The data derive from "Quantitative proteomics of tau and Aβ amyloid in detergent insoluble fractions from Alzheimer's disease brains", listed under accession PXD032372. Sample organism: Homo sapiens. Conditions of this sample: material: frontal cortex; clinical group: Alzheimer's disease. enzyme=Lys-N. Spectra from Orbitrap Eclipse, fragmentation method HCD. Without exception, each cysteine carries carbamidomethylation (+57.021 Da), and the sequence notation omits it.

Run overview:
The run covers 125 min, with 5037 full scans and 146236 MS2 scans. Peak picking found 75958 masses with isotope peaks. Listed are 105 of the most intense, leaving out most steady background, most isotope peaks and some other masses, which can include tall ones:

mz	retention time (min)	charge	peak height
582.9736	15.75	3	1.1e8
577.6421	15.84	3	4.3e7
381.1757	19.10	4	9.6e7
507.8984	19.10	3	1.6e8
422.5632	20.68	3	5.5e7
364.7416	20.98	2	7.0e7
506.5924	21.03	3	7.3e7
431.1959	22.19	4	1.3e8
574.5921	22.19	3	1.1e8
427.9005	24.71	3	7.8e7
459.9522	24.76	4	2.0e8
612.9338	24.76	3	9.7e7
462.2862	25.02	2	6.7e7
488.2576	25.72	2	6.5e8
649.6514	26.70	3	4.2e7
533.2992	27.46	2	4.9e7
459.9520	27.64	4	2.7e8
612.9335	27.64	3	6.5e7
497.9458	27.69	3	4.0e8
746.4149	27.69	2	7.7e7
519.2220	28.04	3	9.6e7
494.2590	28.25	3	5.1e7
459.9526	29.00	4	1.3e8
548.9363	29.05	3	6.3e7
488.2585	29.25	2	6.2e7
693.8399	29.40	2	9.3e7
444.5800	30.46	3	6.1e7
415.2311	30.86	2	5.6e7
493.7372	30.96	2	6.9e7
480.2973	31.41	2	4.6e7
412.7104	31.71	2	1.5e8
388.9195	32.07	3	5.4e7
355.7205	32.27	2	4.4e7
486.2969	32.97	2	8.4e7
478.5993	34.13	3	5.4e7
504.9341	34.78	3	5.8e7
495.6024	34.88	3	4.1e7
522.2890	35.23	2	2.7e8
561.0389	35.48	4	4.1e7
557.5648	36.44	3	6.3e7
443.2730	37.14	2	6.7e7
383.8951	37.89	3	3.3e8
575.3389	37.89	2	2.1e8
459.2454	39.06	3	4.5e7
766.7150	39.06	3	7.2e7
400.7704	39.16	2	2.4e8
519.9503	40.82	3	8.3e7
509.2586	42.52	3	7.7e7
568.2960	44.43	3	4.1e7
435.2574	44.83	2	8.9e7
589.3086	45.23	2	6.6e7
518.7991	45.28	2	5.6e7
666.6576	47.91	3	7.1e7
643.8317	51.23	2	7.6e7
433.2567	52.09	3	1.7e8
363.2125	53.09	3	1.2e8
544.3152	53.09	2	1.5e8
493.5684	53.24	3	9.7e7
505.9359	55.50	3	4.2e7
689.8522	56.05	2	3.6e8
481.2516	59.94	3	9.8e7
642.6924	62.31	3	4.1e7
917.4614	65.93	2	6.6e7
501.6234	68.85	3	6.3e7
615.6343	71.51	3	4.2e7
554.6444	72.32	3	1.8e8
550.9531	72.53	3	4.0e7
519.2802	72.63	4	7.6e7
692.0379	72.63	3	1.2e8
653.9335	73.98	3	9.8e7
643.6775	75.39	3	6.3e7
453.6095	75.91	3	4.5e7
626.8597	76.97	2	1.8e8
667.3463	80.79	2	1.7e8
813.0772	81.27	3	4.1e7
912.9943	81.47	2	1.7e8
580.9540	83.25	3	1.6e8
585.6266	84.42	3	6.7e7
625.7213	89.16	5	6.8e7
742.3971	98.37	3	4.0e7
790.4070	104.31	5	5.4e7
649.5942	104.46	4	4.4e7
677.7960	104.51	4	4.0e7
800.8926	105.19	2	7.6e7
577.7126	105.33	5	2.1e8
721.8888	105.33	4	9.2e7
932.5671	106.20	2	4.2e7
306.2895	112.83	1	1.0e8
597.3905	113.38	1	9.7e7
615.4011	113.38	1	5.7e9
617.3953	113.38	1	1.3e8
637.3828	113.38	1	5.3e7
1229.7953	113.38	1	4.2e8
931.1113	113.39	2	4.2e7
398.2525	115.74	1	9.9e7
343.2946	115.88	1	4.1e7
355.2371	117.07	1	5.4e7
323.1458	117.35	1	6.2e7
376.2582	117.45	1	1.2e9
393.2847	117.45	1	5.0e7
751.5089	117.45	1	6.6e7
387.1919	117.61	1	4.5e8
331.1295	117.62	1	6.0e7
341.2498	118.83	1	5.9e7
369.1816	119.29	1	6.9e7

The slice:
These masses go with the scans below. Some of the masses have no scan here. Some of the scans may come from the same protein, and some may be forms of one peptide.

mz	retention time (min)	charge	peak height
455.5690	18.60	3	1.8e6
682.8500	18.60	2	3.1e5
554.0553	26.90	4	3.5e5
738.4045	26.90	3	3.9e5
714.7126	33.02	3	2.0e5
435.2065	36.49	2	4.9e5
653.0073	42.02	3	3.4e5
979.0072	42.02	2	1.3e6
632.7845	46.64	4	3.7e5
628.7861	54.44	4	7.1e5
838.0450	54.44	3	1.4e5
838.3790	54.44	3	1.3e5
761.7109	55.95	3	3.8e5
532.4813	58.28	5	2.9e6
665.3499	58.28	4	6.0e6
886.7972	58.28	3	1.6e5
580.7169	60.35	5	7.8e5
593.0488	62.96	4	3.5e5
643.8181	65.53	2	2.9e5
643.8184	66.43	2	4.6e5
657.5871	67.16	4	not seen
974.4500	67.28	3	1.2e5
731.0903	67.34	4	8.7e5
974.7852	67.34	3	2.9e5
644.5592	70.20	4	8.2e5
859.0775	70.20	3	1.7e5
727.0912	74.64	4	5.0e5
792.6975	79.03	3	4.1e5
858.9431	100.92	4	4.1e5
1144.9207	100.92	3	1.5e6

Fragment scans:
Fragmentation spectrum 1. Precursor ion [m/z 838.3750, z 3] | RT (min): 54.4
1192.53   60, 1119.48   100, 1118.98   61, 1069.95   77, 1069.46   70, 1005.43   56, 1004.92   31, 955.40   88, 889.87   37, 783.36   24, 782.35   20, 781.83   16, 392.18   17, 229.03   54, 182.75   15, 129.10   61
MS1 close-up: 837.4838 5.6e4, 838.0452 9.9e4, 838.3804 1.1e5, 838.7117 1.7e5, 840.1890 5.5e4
Ion assignments: 783.36 = y5; 392.18 = y5 2+; 781.83 = y12 2+; 889.87 = y14 2+ +SE; 955.40 = y15 2+ +M; 1004.92 = y16 2+ +V; 1069.46 = y17 2+ +E; 1118.98 = y18 2+ +V; 1192.53 = y19 2+ +F; 1119.48 = y18 2+ iso1
Proposed peptide: KFVEVMSEYNATQSDYRERC via the M+1 peak
Probability: 0.90
Not ruled out: nothing close

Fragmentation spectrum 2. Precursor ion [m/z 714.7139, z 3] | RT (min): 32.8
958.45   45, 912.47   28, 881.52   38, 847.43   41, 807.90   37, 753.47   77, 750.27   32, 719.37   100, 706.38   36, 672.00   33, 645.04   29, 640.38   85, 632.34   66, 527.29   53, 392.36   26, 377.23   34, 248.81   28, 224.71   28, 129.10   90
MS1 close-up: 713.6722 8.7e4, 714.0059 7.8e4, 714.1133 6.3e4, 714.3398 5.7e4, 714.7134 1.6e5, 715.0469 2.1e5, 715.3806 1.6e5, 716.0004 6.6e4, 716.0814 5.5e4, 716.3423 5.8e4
Ion assignments: nothing assigned
Proposed peptide: unknown

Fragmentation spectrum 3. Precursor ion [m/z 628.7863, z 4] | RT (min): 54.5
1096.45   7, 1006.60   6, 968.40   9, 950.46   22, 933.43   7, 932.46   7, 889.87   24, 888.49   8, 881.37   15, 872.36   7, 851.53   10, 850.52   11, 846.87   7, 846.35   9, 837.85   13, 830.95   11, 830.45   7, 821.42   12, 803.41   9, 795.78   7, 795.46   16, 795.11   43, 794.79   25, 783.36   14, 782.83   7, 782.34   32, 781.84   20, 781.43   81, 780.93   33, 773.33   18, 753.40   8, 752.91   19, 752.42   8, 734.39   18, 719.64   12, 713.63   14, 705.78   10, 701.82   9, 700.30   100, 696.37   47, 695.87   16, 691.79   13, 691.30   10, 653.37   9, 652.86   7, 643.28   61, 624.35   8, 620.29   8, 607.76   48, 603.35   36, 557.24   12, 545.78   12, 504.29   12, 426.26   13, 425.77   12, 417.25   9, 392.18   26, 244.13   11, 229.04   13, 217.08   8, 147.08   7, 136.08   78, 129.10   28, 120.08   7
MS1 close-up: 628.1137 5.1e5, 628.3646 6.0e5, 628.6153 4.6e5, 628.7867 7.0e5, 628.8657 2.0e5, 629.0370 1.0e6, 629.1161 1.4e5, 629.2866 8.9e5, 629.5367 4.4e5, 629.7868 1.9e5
Ion assignments: 620.29 = y4; 783.36 = y5 +Y; 392.18 = y5 2+; 557.24 = y8 2+ +QSD; 607.76 = y9 2+ +T; 643.28 = y10 2+ +A; 700.30 = y11 2+ +N; 781.84 = y12 2+ +Y; 846.35 = y13 2+ +E; 889.87 = y14 2+ +S; 603.35 = b5; 734.39 = b6 +M; 821.42 = b7 +S; 950.46 = b8 +E; 881.37 = y6-NH3; 968.40 = y7-NH3; 1096.45 = y8-NH3; 691.30 = y11-H2O 2+; 691.79 = y11-NH3 2+; 773.33 = y12-NH3 2+; 837.85 = y13-NH3 2+; 244.13 = b4-NH3 2+; 803.41 = b7-H2O; 932.46 = b8-H2O; 933.43 = b8-NH3; 217.08 = int SE; 120.08 = immonium F; 136.08 = immonium Y; 782.34 = y12 2+ iso1
Proposed peptide: KFVEVMSEYNATQSDYRERC
Probability: 0.99
Not ruled out: nothing close

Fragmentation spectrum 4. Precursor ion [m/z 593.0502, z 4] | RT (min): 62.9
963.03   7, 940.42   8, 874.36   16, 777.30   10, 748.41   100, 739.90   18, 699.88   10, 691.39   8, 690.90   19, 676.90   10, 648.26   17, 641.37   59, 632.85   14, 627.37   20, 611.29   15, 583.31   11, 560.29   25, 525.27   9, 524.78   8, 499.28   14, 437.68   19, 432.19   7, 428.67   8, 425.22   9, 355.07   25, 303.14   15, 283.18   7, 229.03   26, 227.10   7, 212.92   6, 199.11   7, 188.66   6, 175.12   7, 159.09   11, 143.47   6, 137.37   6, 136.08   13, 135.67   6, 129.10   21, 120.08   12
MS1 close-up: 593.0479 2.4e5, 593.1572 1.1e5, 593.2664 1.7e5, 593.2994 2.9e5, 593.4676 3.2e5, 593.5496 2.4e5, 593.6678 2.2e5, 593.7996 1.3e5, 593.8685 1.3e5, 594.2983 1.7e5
Ion assignments: 303.14 = y2 +HF; 432.19 = y3 +E; 648.26 = y5 +TD; 777.30 = y6 +E; 874.36 = y7 +P; 437.68 = y7 2+; 641.37 = b11 2+; 690.90 = b12 2+ +V; 748.41 = b13 2+ +D; 499.28 = b13 3+; 428.67 = y7-H2O 2+; 632.85 = b11-NH3 2+; 739.90 = b13-NH3 2+; 199.11 = int PE-CO; 227.10 = int PE; 120.08 = immonium F
Proposed peptide: KAREDEARLLVVDPETDEHF
Probability: 0.90
Not ruled out: nothing close

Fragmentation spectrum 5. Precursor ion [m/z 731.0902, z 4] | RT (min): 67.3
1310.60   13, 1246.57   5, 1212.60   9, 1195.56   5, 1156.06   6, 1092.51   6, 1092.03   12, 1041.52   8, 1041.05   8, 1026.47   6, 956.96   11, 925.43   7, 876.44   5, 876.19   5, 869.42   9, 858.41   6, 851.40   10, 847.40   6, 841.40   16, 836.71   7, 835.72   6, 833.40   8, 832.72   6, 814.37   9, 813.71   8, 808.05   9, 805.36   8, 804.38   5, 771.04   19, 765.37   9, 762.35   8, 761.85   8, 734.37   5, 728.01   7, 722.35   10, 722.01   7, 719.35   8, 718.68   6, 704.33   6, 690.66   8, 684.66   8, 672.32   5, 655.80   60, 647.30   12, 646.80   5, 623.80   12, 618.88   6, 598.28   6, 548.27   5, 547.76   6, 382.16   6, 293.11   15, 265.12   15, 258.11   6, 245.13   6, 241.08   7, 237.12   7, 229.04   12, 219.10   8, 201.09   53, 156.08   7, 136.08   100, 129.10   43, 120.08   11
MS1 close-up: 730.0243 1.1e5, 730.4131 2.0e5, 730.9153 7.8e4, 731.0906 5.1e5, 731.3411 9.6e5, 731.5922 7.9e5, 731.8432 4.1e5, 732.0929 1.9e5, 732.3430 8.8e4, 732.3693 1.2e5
Ion assignments: 219.10 = y2 +EA; 382.16 = y3 +Y; 808.05 = y21 3+; 647.30 = b5; 704.33 = b6 +G; 851.40 = b7 +F; 547.76 = b9 2+ +KD; 1195.56 = b10 +T; 598.28 = b10 2+; 1310.60 = b11 +D; 655.80 = b11 2+; 761.85 = b13 2+ +PD; 805.36 = b14 2+ +S; 869.42 = b15 2+ +K; 728.01 = b19 3+; 813.71 = b21 3+ +QE; 847.40 = b22 3+ +T; 201.09 = y2-H2O; 646.80 = b11-H2O 2+; 1026.47 = b18-NH3 2+; 237.12 = int TY-CO; 245.13 = int PF; 258.11 = int QE; 265.12 = int TY; 293.11 = int YE; 120.08 = immonium F; 136.08 = immonium Y; 762.35 = b13 2+ iso1
Proposed peptide: KLEEM(ox)GFKDTDPDSKPFSLQETYEA
Probability: 0.99
Not ruled out: nothing close

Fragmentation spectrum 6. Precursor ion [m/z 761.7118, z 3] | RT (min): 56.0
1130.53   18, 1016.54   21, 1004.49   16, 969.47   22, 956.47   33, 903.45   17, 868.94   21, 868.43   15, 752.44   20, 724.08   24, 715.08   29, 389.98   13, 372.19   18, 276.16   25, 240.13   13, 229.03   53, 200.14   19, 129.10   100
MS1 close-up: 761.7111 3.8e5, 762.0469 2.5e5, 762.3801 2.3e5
Ion assignments: 276.16 = y2 +KE; 903.45 = y9; 1016.54 = y10 +L; 956.47 = y18 2+; 372.19 = b3 +KQD; 1130.53 = b10; 868.94 = b16 2+; 1004.49 = b19 2+ +AEA; 240.13 = b2-NH3
Proposed peptide: KQDPFQESGLHLSPTAAEAKE
Probability: 0.90
Not ruled out: nothing close

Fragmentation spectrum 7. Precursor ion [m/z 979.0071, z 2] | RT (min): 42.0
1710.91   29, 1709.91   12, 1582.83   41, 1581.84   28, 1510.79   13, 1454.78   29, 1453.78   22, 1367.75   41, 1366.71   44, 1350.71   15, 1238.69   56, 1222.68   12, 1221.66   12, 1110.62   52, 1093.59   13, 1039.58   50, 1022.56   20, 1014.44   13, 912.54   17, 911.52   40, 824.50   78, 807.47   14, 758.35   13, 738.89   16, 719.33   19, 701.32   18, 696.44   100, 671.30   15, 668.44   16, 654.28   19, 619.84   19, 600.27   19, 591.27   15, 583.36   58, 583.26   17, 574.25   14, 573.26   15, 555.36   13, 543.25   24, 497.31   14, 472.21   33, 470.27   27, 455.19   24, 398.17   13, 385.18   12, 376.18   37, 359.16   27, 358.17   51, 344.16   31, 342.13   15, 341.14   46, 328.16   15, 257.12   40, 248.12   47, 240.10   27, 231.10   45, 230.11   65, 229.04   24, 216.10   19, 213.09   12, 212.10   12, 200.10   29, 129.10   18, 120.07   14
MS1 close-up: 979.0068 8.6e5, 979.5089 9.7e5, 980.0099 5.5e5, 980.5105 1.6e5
Ion assignments: 120.07 = y1 +T; 248.12 = y2 +Q; 376.18 = y3 +Q; 591.27 = y6 +SGA; 719.33 = y7 +Q; 470.27 = b5; 583.36 = b6 +L; 696.44 = b7 +L; 824.50 = b8 +Q; 911.52 = b9 +S; 1039.58 = b10 +Q; 1110.62 = b11 +A; 1238.69 = b12 +Q; 619.84 = b12 2+; 1453.78 = b14 +QS; 1510.79 = b15 +G; 1581.84 = b16 +A; 1709.91 = b17 +Q; 230.11 = y2-H2O; 231.10 = y2-NH3; 358.17 = y3-H2O; 359.16 = y3-NH3; 573.26 = y6-H2O; 574.25 = y6-NH3; 701.32 = y7-H2O; 807.47 = b8-NH3; 1022.56 = b10-NH3; 1093.59 = b11-NH3; 1221.66 = b12-NH3; 555.36 = a6; 668.44 = a7; 200.10 = int AQ; 216.10 = int QS; 257.12 = int QQ; 328.16 = int QAQ; 344.16 = int QSQ; 1454.78 = b14 iso1; 1582.83 = b16 iso1
Proposed peptide: KAAAQLLQSQAQQSGAQQT
Probability: 0.99
Not ruled out: nothing close

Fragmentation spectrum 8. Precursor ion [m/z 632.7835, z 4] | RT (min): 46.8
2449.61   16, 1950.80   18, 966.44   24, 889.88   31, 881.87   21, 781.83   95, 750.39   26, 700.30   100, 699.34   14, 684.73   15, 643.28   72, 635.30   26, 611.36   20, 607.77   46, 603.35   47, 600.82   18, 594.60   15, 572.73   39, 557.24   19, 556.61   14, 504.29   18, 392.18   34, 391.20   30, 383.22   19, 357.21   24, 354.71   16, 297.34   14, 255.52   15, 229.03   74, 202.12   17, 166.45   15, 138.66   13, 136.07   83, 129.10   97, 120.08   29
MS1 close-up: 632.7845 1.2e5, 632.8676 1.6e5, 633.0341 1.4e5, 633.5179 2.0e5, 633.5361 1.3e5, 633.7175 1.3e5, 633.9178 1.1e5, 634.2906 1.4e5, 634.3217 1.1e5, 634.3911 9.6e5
Compared with scan 3, this peptide measures about 15.99 Da heavier. Shared peaks include scan 3's b5, y5 2+, y8 2+, y9 2+, y10 2+, y11 2+, y12 2+ and y14 2+. Moved by the same mass: that scan's b6 to 750.39.
Ion assignments: 392.18 = y5 2+; 557.24 = y8 2+ +QSD; 607.77 = y9 2+ +T; 643.28 = y10 2+ +A; 700.30 = y11 2+ +N; 781.83 = y12 2+ +Y; 889.88 = y14 2+ +SE; 504.29 = b4; 603.35 = b5 +V; 750.39 = b6 +M(ox); 120.08 = immonium F; 136.07 = immonium Y
Proposed peptide: KFVEVM(ox)SEYNATQSDYRERC
Probability: 0.90
Not ruled out: nothing close

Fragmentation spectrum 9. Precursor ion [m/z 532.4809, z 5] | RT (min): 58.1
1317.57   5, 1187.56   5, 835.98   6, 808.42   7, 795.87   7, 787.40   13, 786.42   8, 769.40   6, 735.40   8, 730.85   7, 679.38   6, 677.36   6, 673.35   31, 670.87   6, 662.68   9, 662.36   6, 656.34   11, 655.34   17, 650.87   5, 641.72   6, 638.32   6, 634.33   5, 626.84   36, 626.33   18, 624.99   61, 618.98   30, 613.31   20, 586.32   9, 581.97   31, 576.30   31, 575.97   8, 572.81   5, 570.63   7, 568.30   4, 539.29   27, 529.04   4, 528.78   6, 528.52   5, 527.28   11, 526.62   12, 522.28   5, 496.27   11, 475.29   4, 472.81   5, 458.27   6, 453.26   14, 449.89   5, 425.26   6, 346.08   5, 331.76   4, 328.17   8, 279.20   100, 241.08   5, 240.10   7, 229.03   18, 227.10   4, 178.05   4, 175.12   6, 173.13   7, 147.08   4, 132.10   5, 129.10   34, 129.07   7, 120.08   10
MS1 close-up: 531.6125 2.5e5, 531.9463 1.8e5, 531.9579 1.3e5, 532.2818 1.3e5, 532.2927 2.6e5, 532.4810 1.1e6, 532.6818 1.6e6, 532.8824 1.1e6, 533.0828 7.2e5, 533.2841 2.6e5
Ion assignments: 175.12 = y1 +R; 279.20 = y4 2+ +LRI; 650.87 = y11 2+; 679.38 = y12 2+ +G; 453.26 = y12 3+; 496.27 = y13 3+ +E; 808.42 = y14 2+ +E; 539.29 = y14 3+; 581.97 = y15 3+ +Q; 624.99 = y16 3+ +E; 662.68 = y17 3+ +I; 458.27 = b4; 586.32 = b5 +Q; 673.35 = b6 +S; 670.87 = y12-NH3 2+; 735.40 = y13-NH3 2+; 655.34 = b6-H2O; 328.17 = b6-H2O 2+; 769.40 = b7-NH3
Proposed peptide: KSIEQSIEQEEGLNRSSADLRIR
Probability: 0.99
Not ruled out: nothing close

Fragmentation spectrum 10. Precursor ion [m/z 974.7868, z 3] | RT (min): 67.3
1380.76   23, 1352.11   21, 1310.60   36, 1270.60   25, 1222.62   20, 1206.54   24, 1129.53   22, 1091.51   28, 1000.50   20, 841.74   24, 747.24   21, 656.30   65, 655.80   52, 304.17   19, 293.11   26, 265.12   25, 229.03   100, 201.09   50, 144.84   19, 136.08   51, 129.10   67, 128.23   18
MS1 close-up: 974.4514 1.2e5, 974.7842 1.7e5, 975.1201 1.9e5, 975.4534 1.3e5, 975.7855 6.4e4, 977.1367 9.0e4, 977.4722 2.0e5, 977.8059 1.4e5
Ion assignments: 1310.60 = b11; 655.80 = b11 2+; 1091.51 = b19 2+; 1270.60 = b22 2+ +QET; 1352.11 = b23 2+ +Y; 201.09 = y2-H2O; 136.08 = immonium Y; 656.30 = b11 2+ iso1
Proposed peptide: KLEEM(ox)GFKDTDPDSKPFSLQETYEA via the M+1 peak
Probability: 0.60
Not ruled out: nothing close

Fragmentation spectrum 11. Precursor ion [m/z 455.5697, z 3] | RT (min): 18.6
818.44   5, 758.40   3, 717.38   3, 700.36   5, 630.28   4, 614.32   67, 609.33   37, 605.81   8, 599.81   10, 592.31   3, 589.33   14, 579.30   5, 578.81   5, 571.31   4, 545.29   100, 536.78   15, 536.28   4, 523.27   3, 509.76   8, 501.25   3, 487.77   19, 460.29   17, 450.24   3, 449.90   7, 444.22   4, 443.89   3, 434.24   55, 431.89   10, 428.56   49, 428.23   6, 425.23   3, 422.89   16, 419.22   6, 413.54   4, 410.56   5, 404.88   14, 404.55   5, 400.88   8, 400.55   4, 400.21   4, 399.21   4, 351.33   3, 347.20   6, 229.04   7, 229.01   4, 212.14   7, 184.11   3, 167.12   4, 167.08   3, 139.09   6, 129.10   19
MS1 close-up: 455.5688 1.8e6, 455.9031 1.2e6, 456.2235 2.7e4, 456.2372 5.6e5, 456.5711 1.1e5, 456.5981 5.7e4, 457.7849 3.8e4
Ion assignments: 347.20 = y3 +RTA; 460.29 = y4 +L; 589.33 = y5 +E; 717.38 = y6 +Q; 818.44 = y7 +T; 487.77 = y8 2+ +R; 545.29 = y9 2+ +D; 609.33 = y10 2+ +K; 571.31 = y5-H2O; 700.36 = y6-NH3; 536.28 = y9-H2O 2+; 536.78 = y9-NH3 2+; 212.14 = b2-CH4SO; 434.24 = precursor-CH4SO 3+; 449.90 = precursor-NH3 3+
Proposed peptide: M(ox)KDRTQELRTA
Probability: 0.99
Not ruled out: nothing close

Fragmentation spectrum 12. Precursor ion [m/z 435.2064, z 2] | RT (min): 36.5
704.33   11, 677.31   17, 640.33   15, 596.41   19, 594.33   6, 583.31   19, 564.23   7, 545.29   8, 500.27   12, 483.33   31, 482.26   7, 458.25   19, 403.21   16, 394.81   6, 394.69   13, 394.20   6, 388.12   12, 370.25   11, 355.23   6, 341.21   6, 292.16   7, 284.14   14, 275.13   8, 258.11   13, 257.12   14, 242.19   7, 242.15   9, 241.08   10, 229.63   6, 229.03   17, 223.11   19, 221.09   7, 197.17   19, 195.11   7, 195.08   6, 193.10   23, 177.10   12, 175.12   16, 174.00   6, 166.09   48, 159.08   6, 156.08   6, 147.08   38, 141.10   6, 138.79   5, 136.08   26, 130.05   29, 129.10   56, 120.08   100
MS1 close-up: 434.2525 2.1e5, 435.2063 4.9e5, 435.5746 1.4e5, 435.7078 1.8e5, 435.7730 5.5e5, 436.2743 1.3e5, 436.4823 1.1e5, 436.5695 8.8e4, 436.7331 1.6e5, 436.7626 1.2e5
Ion assignments: 166.09 = y1 +F; 223.11 = y2 +G; 242.19 = b2 +KL; 500.27 = b4 +EE; 704.33 = b6 +M(ox)G; 564.23 = y5-CH4SO; 677.31 = y6-CH4SO; 482.26 = b4-H2O; 583.31 = b5-CH4SO; 640.33 = b6-CH4SO; 403.21 = precursor-CH4SO 2+; 120.08 = immonium F
Proposed peptide: KLEEM(ox)GF
Probability: 0.80
Not ruled out: nothing close

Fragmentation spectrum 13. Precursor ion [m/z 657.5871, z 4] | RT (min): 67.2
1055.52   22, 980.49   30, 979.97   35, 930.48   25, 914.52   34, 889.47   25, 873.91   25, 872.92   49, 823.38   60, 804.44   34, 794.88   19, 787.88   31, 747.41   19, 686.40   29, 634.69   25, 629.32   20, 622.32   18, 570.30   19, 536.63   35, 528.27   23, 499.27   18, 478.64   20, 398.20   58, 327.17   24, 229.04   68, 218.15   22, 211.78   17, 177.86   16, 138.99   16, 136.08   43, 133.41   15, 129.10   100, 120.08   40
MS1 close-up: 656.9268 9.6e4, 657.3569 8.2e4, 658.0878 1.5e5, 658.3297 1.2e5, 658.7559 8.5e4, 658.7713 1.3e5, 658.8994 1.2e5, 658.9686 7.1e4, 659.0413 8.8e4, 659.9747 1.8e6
Ion assignments: 787.88 = y12 2+; 823.38 = y13 2+ +A; 872.92 = y14 2+ +V; 979.97 = y16 2+ +TI; 499.27 = b5; 570.30 = b6 +A; 120.08 = immonium F; 136.08 = immonium Y
Proposed peptide: KNAGQAVTIVAQYRPEEYSRFEA
Probability: 0.90
Not ruled out: nothing close

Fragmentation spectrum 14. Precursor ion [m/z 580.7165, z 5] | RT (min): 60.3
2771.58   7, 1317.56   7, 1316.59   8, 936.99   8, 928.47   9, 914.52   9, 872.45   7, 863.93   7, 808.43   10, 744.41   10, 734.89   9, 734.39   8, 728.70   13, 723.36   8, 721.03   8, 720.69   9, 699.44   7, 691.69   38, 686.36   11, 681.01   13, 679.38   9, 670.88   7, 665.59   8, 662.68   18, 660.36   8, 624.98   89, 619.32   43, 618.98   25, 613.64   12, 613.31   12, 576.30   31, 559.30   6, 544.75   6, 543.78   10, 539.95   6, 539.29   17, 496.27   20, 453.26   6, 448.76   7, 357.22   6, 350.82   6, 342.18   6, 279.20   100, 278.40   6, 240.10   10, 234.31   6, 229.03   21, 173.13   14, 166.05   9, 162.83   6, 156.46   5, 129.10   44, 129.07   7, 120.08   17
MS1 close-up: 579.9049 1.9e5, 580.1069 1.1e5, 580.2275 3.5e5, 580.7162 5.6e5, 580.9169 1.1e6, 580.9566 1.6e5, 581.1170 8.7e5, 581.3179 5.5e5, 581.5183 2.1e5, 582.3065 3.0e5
Relative to scan 9, this peptide measures about 241.18 Da heavier. Shared peaks include that scan's y4 2+, y12 2+, y12 3+, y13 3+, y14 2+, y14 3+, y16 3+ and y17 3+. Moved by the same mass: scan 9's b4 to 699.44 (b6 here), b6 to 914.52 (b8 here).
Ion assignments: 279.20 = y4 2+; 679.38 = y12 2+; 453.26 = y12 3+; 496.27 = y13 3+ +E; 808.43 = y14 2+ +E; 539.29 = y14 3+; 872.45 = y15 2+ +Q; 936.99 = y16 2+ +E; 624.98 = y16 3+; 662.68 = y17 3+ +I; 691.69 = y18 3+ +S; 734.39 = y19 3+ +Q; 699.44 = b6; 914.52 = b8 +QS; 670.88 = y12-NH3 2+; 734.89 = y13-H2O 2+; 863.93 = y15-NH3 2+; 928.47 = y16-NH3 2+; 448.76 = b8-H2O 2+
Proposed peptide: KLKSIEQSIEQEEGLNRSSADLRIR
Probability: 0.90
Not ruled out: nothing close

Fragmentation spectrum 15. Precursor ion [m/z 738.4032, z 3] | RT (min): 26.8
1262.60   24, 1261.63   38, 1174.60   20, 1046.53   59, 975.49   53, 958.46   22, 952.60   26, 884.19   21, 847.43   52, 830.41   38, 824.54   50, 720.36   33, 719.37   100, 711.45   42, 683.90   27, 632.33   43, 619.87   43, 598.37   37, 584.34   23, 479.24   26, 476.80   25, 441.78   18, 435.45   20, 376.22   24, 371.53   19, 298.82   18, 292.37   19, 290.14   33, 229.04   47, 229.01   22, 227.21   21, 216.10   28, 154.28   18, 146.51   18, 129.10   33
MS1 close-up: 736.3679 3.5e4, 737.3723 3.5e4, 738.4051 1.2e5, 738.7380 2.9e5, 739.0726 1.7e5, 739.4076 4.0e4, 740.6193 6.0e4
Ion assignments: 376.22 = y3 +QTK; 632.33 = y6 +GAQ; 719.37 = y7 +S; 847.43 = y8 +Q; 975.49 = y9 +Q; 1046.53 = y10 +A; 1174.60 = y11 +Q; 1261.63 = y12 +S; 129.10 = b2 2+ +KK; 598.37 = b6; 711.45 = b7 +L; 824.54 = b8 +L; 952.60 = b9 +Q; 476.80 = b9 2+; 584.34 = b11 2+ +SQ; 619.87 = b12 2+ +A; 683.90 = b13 2+ +Q; 830.41 = y8-NH3; 958.46 = y9-NH3; 479.24 = y9-H2O 2+; 216.10 = int QS
Proposed peptide: KKAAAQLLQSQAQQSGAQQTK
Probability: 0.99
Not ruled out: nothing close

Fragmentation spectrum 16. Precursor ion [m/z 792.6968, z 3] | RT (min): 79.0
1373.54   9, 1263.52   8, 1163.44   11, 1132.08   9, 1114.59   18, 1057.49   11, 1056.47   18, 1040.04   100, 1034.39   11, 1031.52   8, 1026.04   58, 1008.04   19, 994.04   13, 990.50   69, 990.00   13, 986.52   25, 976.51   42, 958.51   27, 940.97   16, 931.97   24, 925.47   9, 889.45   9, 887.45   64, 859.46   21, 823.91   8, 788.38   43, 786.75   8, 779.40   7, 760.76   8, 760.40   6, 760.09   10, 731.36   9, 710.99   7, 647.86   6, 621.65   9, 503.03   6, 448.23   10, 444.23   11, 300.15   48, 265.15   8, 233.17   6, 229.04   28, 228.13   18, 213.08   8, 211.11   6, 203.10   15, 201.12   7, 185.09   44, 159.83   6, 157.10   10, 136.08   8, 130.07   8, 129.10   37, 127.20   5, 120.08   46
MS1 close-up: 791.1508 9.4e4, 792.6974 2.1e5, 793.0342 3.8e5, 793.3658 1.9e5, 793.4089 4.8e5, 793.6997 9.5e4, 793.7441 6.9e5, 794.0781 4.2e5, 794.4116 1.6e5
Ion assignments: 265.15 = y2 +FV; 1034.39 = y8; 1163.44 = y9 +E; 448.23 = b3 +RQY; 731.36 = b5 +PW; 788.38 = b6 +G; 887.45 = b7 +V; 444.23 = b7 2+; 986.52 = b8 +V; 1114.59 = b9 +Q; 1056.47 = b17 2+; 1373.54 = y11-NH3; 859.46 = a7; 120.08 = immonium F; 136.08 = immonium Y
Proposed peptide: RQYPWGVVQVENENHCDFV
Probability: 0.99
Not ruled out: nothing close

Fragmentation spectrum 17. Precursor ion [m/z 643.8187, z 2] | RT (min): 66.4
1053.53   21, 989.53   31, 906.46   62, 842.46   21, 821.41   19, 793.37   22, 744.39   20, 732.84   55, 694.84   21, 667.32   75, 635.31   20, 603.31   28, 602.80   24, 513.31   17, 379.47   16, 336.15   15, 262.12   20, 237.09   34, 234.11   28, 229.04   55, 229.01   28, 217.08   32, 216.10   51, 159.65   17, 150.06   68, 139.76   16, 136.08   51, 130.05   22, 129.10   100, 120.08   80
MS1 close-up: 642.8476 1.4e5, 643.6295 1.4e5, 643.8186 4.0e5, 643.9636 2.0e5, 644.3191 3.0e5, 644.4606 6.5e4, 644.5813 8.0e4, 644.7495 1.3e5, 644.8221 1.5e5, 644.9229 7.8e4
Ion assignments: 234.11 = y2 +NT; 793.37 = b7; 906.46 = b8 +L; 1053.53 = b9 +F; 216.10 = y2-H2O; 217.08 = y2-NH3; 842.46 = b8-CH4SO; 989.53 = b9-CH4SO; 635.31 = precursor-NH3 2+; 120.08 = immonium F
Proposed peptide: KSTLM(ox)DTLFNT
Probability: 0.90
Not ruled out: nothing close

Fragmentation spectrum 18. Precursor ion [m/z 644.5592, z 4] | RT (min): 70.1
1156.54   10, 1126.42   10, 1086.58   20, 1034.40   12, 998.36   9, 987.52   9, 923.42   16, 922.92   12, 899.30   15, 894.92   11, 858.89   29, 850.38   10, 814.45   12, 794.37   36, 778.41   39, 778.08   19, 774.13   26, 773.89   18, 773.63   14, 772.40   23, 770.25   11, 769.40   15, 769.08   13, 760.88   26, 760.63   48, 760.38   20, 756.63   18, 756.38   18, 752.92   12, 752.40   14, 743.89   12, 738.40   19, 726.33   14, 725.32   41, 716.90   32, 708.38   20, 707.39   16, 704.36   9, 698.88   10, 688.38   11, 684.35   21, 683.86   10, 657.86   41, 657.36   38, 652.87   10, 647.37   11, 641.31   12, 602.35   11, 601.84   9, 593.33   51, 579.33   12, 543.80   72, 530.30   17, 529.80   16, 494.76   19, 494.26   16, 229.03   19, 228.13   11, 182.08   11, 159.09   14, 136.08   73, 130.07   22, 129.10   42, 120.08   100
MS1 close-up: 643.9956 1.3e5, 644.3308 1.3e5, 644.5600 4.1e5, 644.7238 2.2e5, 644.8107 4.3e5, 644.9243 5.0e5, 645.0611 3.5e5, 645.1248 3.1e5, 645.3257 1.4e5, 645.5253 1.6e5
Against scan 16, the neutral mass is about 199.14 Da heavier. Recurring here: scan 16's y8. Shifted by that mass, divided by the ion's charge: that scan's b3 to 647.37 (b5 here), b6 to 987.52 (b8 here), b7 to 1086.58 (b9 here), b7 2+ to 543.80 (b9 2+ here).
Ion assignments: 1034.40 = y8; 647.37 = b5; 987.52 = b8 +PWG; 494.26 = b8 2+; 1086.58 = b9 +V; 543.80 = b9 2+; 593.33 = b10 2+ +V; 657.36 = b11 2+ +Q; 120.08 = immonium F; 136.08 = immonium Y; 159.09 = immonium W; 494.76 = b8 2+ iso1; 657.86 = b11 2+ iso1
Proposed peptide: KARQYPWGVVQVENENHCDFV
Probability: 0.90
Not ruled out: nothing close

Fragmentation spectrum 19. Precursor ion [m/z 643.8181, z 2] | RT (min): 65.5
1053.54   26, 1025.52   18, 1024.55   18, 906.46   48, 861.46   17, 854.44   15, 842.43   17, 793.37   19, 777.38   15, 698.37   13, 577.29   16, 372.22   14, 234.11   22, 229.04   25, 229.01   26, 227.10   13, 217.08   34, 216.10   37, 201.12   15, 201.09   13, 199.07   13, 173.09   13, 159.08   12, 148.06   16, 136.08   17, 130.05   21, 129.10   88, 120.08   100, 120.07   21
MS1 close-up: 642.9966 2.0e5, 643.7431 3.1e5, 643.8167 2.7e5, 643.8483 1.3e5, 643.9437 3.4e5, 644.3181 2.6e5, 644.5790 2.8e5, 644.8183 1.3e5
Same precursor as scan 17. Recurring here: that scan's b7, b8, b9 and y2.
Ion assignments: 120.07 = y1 +T; 234.11 = y2 +N; 577.29 = b5; 793.37 = b7 +DT; 906.46 = b8 +L; 1053.54 = b9 +F; 216.10 = y2-H2O; 217.08 = y2-NH3; 120.08 = immonium F
Proposed peptide: KSTLM(ox)DTLFNT
Probability: 0.99
Not ruled out: nothing close

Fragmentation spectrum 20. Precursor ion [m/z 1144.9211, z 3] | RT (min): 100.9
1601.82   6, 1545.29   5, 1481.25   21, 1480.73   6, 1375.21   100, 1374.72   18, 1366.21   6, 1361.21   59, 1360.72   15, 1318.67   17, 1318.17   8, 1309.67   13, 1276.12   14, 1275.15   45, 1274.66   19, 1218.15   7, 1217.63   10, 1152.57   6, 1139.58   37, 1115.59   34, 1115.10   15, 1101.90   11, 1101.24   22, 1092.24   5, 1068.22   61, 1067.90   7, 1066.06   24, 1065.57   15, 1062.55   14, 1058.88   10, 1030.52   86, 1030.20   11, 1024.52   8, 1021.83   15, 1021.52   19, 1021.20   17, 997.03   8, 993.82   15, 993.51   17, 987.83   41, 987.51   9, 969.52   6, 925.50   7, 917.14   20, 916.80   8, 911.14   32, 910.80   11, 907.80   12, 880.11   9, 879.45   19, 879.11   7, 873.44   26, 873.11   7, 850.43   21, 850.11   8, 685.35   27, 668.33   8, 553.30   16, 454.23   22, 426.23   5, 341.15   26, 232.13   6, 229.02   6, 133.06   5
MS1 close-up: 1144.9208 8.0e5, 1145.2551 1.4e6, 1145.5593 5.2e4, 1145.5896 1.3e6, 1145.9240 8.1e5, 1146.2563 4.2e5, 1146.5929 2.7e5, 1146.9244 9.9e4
Ion assignments: 133.06 = y1 +N; 232.13 = y2 +V; 685.35 = y6; 1152.57 = b11; 997.03 = b19 2+; 1065.57 = b20 2+ +H; 1115.10 = b21 2+ +V; 1274.66 = b24 2+ +GFD; 1318.17 = b25 2+ +S; 1374.72 = b26 2+ +L; 1480.73 = b28 2+ +PD; 668.33 = y6-NH3; 1318.67 = y24-NH3 2+; 1601.82 = y30-H2O 2+; 1309.67 = b25-NH3 2+; 1366.21 = b26-NH3 2+; 1275.15 = b24 2+ iso1
Proposed peptide: (ac)-AVAVGRPSNEELRNLSLSGHVGFDSLPDQLVN
Probability: 0.90
Not ruled out: nothing close

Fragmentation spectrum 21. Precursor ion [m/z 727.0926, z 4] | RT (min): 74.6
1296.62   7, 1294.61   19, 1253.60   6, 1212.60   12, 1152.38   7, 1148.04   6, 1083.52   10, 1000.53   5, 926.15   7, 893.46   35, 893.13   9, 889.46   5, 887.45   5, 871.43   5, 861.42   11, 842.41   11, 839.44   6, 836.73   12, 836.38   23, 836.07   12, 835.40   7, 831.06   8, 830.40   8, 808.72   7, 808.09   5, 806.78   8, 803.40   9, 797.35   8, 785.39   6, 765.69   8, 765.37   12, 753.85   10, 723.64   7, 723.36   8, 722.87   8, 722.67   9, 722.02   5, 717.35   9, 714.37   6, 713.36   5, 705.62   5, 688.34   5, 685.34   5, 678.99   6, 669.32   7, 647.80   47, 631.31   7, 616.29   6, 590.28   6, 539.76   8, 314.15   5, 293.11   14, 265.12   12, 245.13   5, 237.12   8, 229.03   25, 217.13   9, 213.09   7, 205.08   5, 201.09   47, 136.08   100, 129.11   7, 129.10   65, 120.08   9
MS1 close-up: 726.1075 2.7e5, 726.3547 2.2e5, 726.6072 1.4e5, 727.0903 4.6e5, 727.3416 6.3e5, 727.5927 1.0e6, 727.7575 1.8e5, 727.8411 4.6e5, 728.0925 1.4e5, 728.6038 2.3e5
Compared with scan 5, the neutral mass is about 15.99 Da lighter. Shifted by that mass, divided by the ion's charge: that scan's b5 to 631.31, b6 to 688.34, b7 to 835.40, b9 2+ to 539.76, b10 2+ to 590.28.
Ion assignments: 631.31 = b5; 688.34 = b6 +G; 835.40 = b7 +F; 539.76 = b9 2+ +KD; 590.28 = b10 2+ +T; 1294.61 = b11 +D; 647.80 = b11 2+; 753.85 = b13 2+ +PD; 797.35 = b14 2+ +S; 861.42 = b15 2+ +K; 1083.52 = b19 2+; 722.67 = b19 3+; 765.37 = b20 3+ +Q; 201.09 = y2-H2O; 1253.60 = b22-H2O 2+; 213.09 = int DP; 217.13 = int PF-CO; 237.12 = int TY-CO; 245.13 = int PF; 265.12 = int TY; 293.11 = int YE; 120.08 = immonium F; 136.08 = immonium Y
Proposed peptide: KLEEMGFKDTDPDSKPFSLQETYEA
Probability: 0.90
Not ruled out: nothing close

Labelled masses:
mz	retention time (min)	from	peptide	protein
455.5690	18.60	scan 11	M(ox)KDRTQELRTA	STX1A
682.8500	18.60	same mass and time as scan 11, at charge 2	M(ox)KDRTQELRTA	STX1A
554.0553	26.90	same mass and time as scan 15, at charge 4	KKAAAQLLQSQAQQSGAQQTK	SEPTIN11
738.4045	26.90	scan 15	KKAAAQLLQSQAQQSGAQQTK	SEPTIN11
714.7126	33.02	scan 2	unassigned	-
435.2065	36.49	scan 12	KLEEM(ox)GF (uncertain)	SEPTIN11 (or a close relative), if the peptide is right
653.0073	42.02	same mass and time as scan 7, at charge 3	KAAAQLLQSQAQQSGAQQT	SEPTIN11
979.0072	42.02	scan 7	KAAAQLLQSQAQQSGAQQT	SEPTIN11
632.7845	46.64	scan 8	KFVEVM(ox)SEYNATQSDYRERC	STX1A
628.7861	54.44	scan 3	KFVEVMSEYNATQSDYRERC	STX1A
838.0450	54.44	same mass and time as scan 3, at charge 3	KFVEVMSEYNATQSDYRERC	STX1A
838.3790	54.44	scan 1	KFVEVMSEYNATQSDYRERC via the M+1 peak	STX1A
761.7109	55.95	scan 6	KQDPFQESGLHLSPTAAEAKE	NHERF2
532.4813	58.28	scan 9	KSIEQSIEQEEGLNRSSADLRIR	STX1A
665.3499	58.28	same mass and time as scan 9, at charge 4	KSIEQSIEQEEGLNRSSADLRIR	STX1A
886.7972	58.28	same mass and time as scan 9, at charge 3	KSIEQSIEQEEGLNRSSADLRIR	STX1A
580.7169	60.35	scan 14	KLKSIEQSIEQEEGLNRSSADLRIR	STX1A
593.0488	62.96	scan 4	KAREDEARLLVVDPETDEHF	NHERF2
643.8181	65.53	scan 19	KSTLM(ox)DTLFNT	SEPTIN11 (or a close relative)
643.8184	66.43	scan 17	KSTLM(ox)DTLFNT	SEPTIN11 (or a close relative)
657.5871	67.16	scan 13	KNAGQAVTIVAQYRPEEYSRFEA	DLG1
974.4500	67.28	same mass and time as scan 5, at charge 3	KLEEM(ox)GFKDTDPDSKPFSLQETYEA	SEPTIN11 (or a close relative)
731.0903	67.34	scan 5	KLEEM(ox)GFKDTDPDSKPFSLQETYEA	SEPTIN11 (or a close relative)
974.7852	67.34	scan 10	KLEEM(ox)GFKDTDPDSKPFSLQETYEA via the M+1 peak (uncertain)	SEPTIN11 (or a close relative), if the peptide is right
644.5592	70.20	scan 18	KARQYPWGVVQVENENHCDFV	SEPTIN11 (or a close relative)
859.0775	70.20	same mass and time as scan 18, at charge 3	KARQYPWGVVQVENENHCDFV	SEPTIN11 (or a close relative)
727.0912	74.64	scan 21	KLEEMGFKDTDPDSKPFSLQETYEA	SEPTIN11 (or a close relative)
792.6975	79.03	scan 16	RQYPWGVVQVENENHCDFV	SEPTIN11 (or a close relative)
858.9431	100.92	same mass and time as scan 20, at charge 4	(ac)-AVAVGRPSNEELRNLSLSGHVGFDSLPDQLVN	SEPTIN11
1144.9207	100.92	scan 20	(ac)-AVAVGRPSNEELRNLSLSGHVGFDSLPDQLVN	SEPTIN11

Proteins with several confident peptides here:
- Scans 1, 3, 8, 9, 11 and 14: 4 peptides of Syntaxin-1A (STX1A, Q16623). These scans cover residues 1-11, 92-116 and 126-145 of its 288 residues.
- Scans 4 and 6: 2 peptides of Na(+)/H(+) exchange regulatory cofactor NHE-RF2 (NHERF2, Q15599). These scans cover residues 217-236 and 291-311 of its 337 residues.
- Scans 5, 7, 15, 16, 17, 18, 19, 20 and 21: 7 peptides of Septin-11 (SEPTIN11, Q9NVA2). These scans cover residues 2-33, 54-64, 251-271, 301-325 and 398-418 of its 429 residues. 4 of the peptides could also come from a close relative. Scans 10 and 12 may belong here too.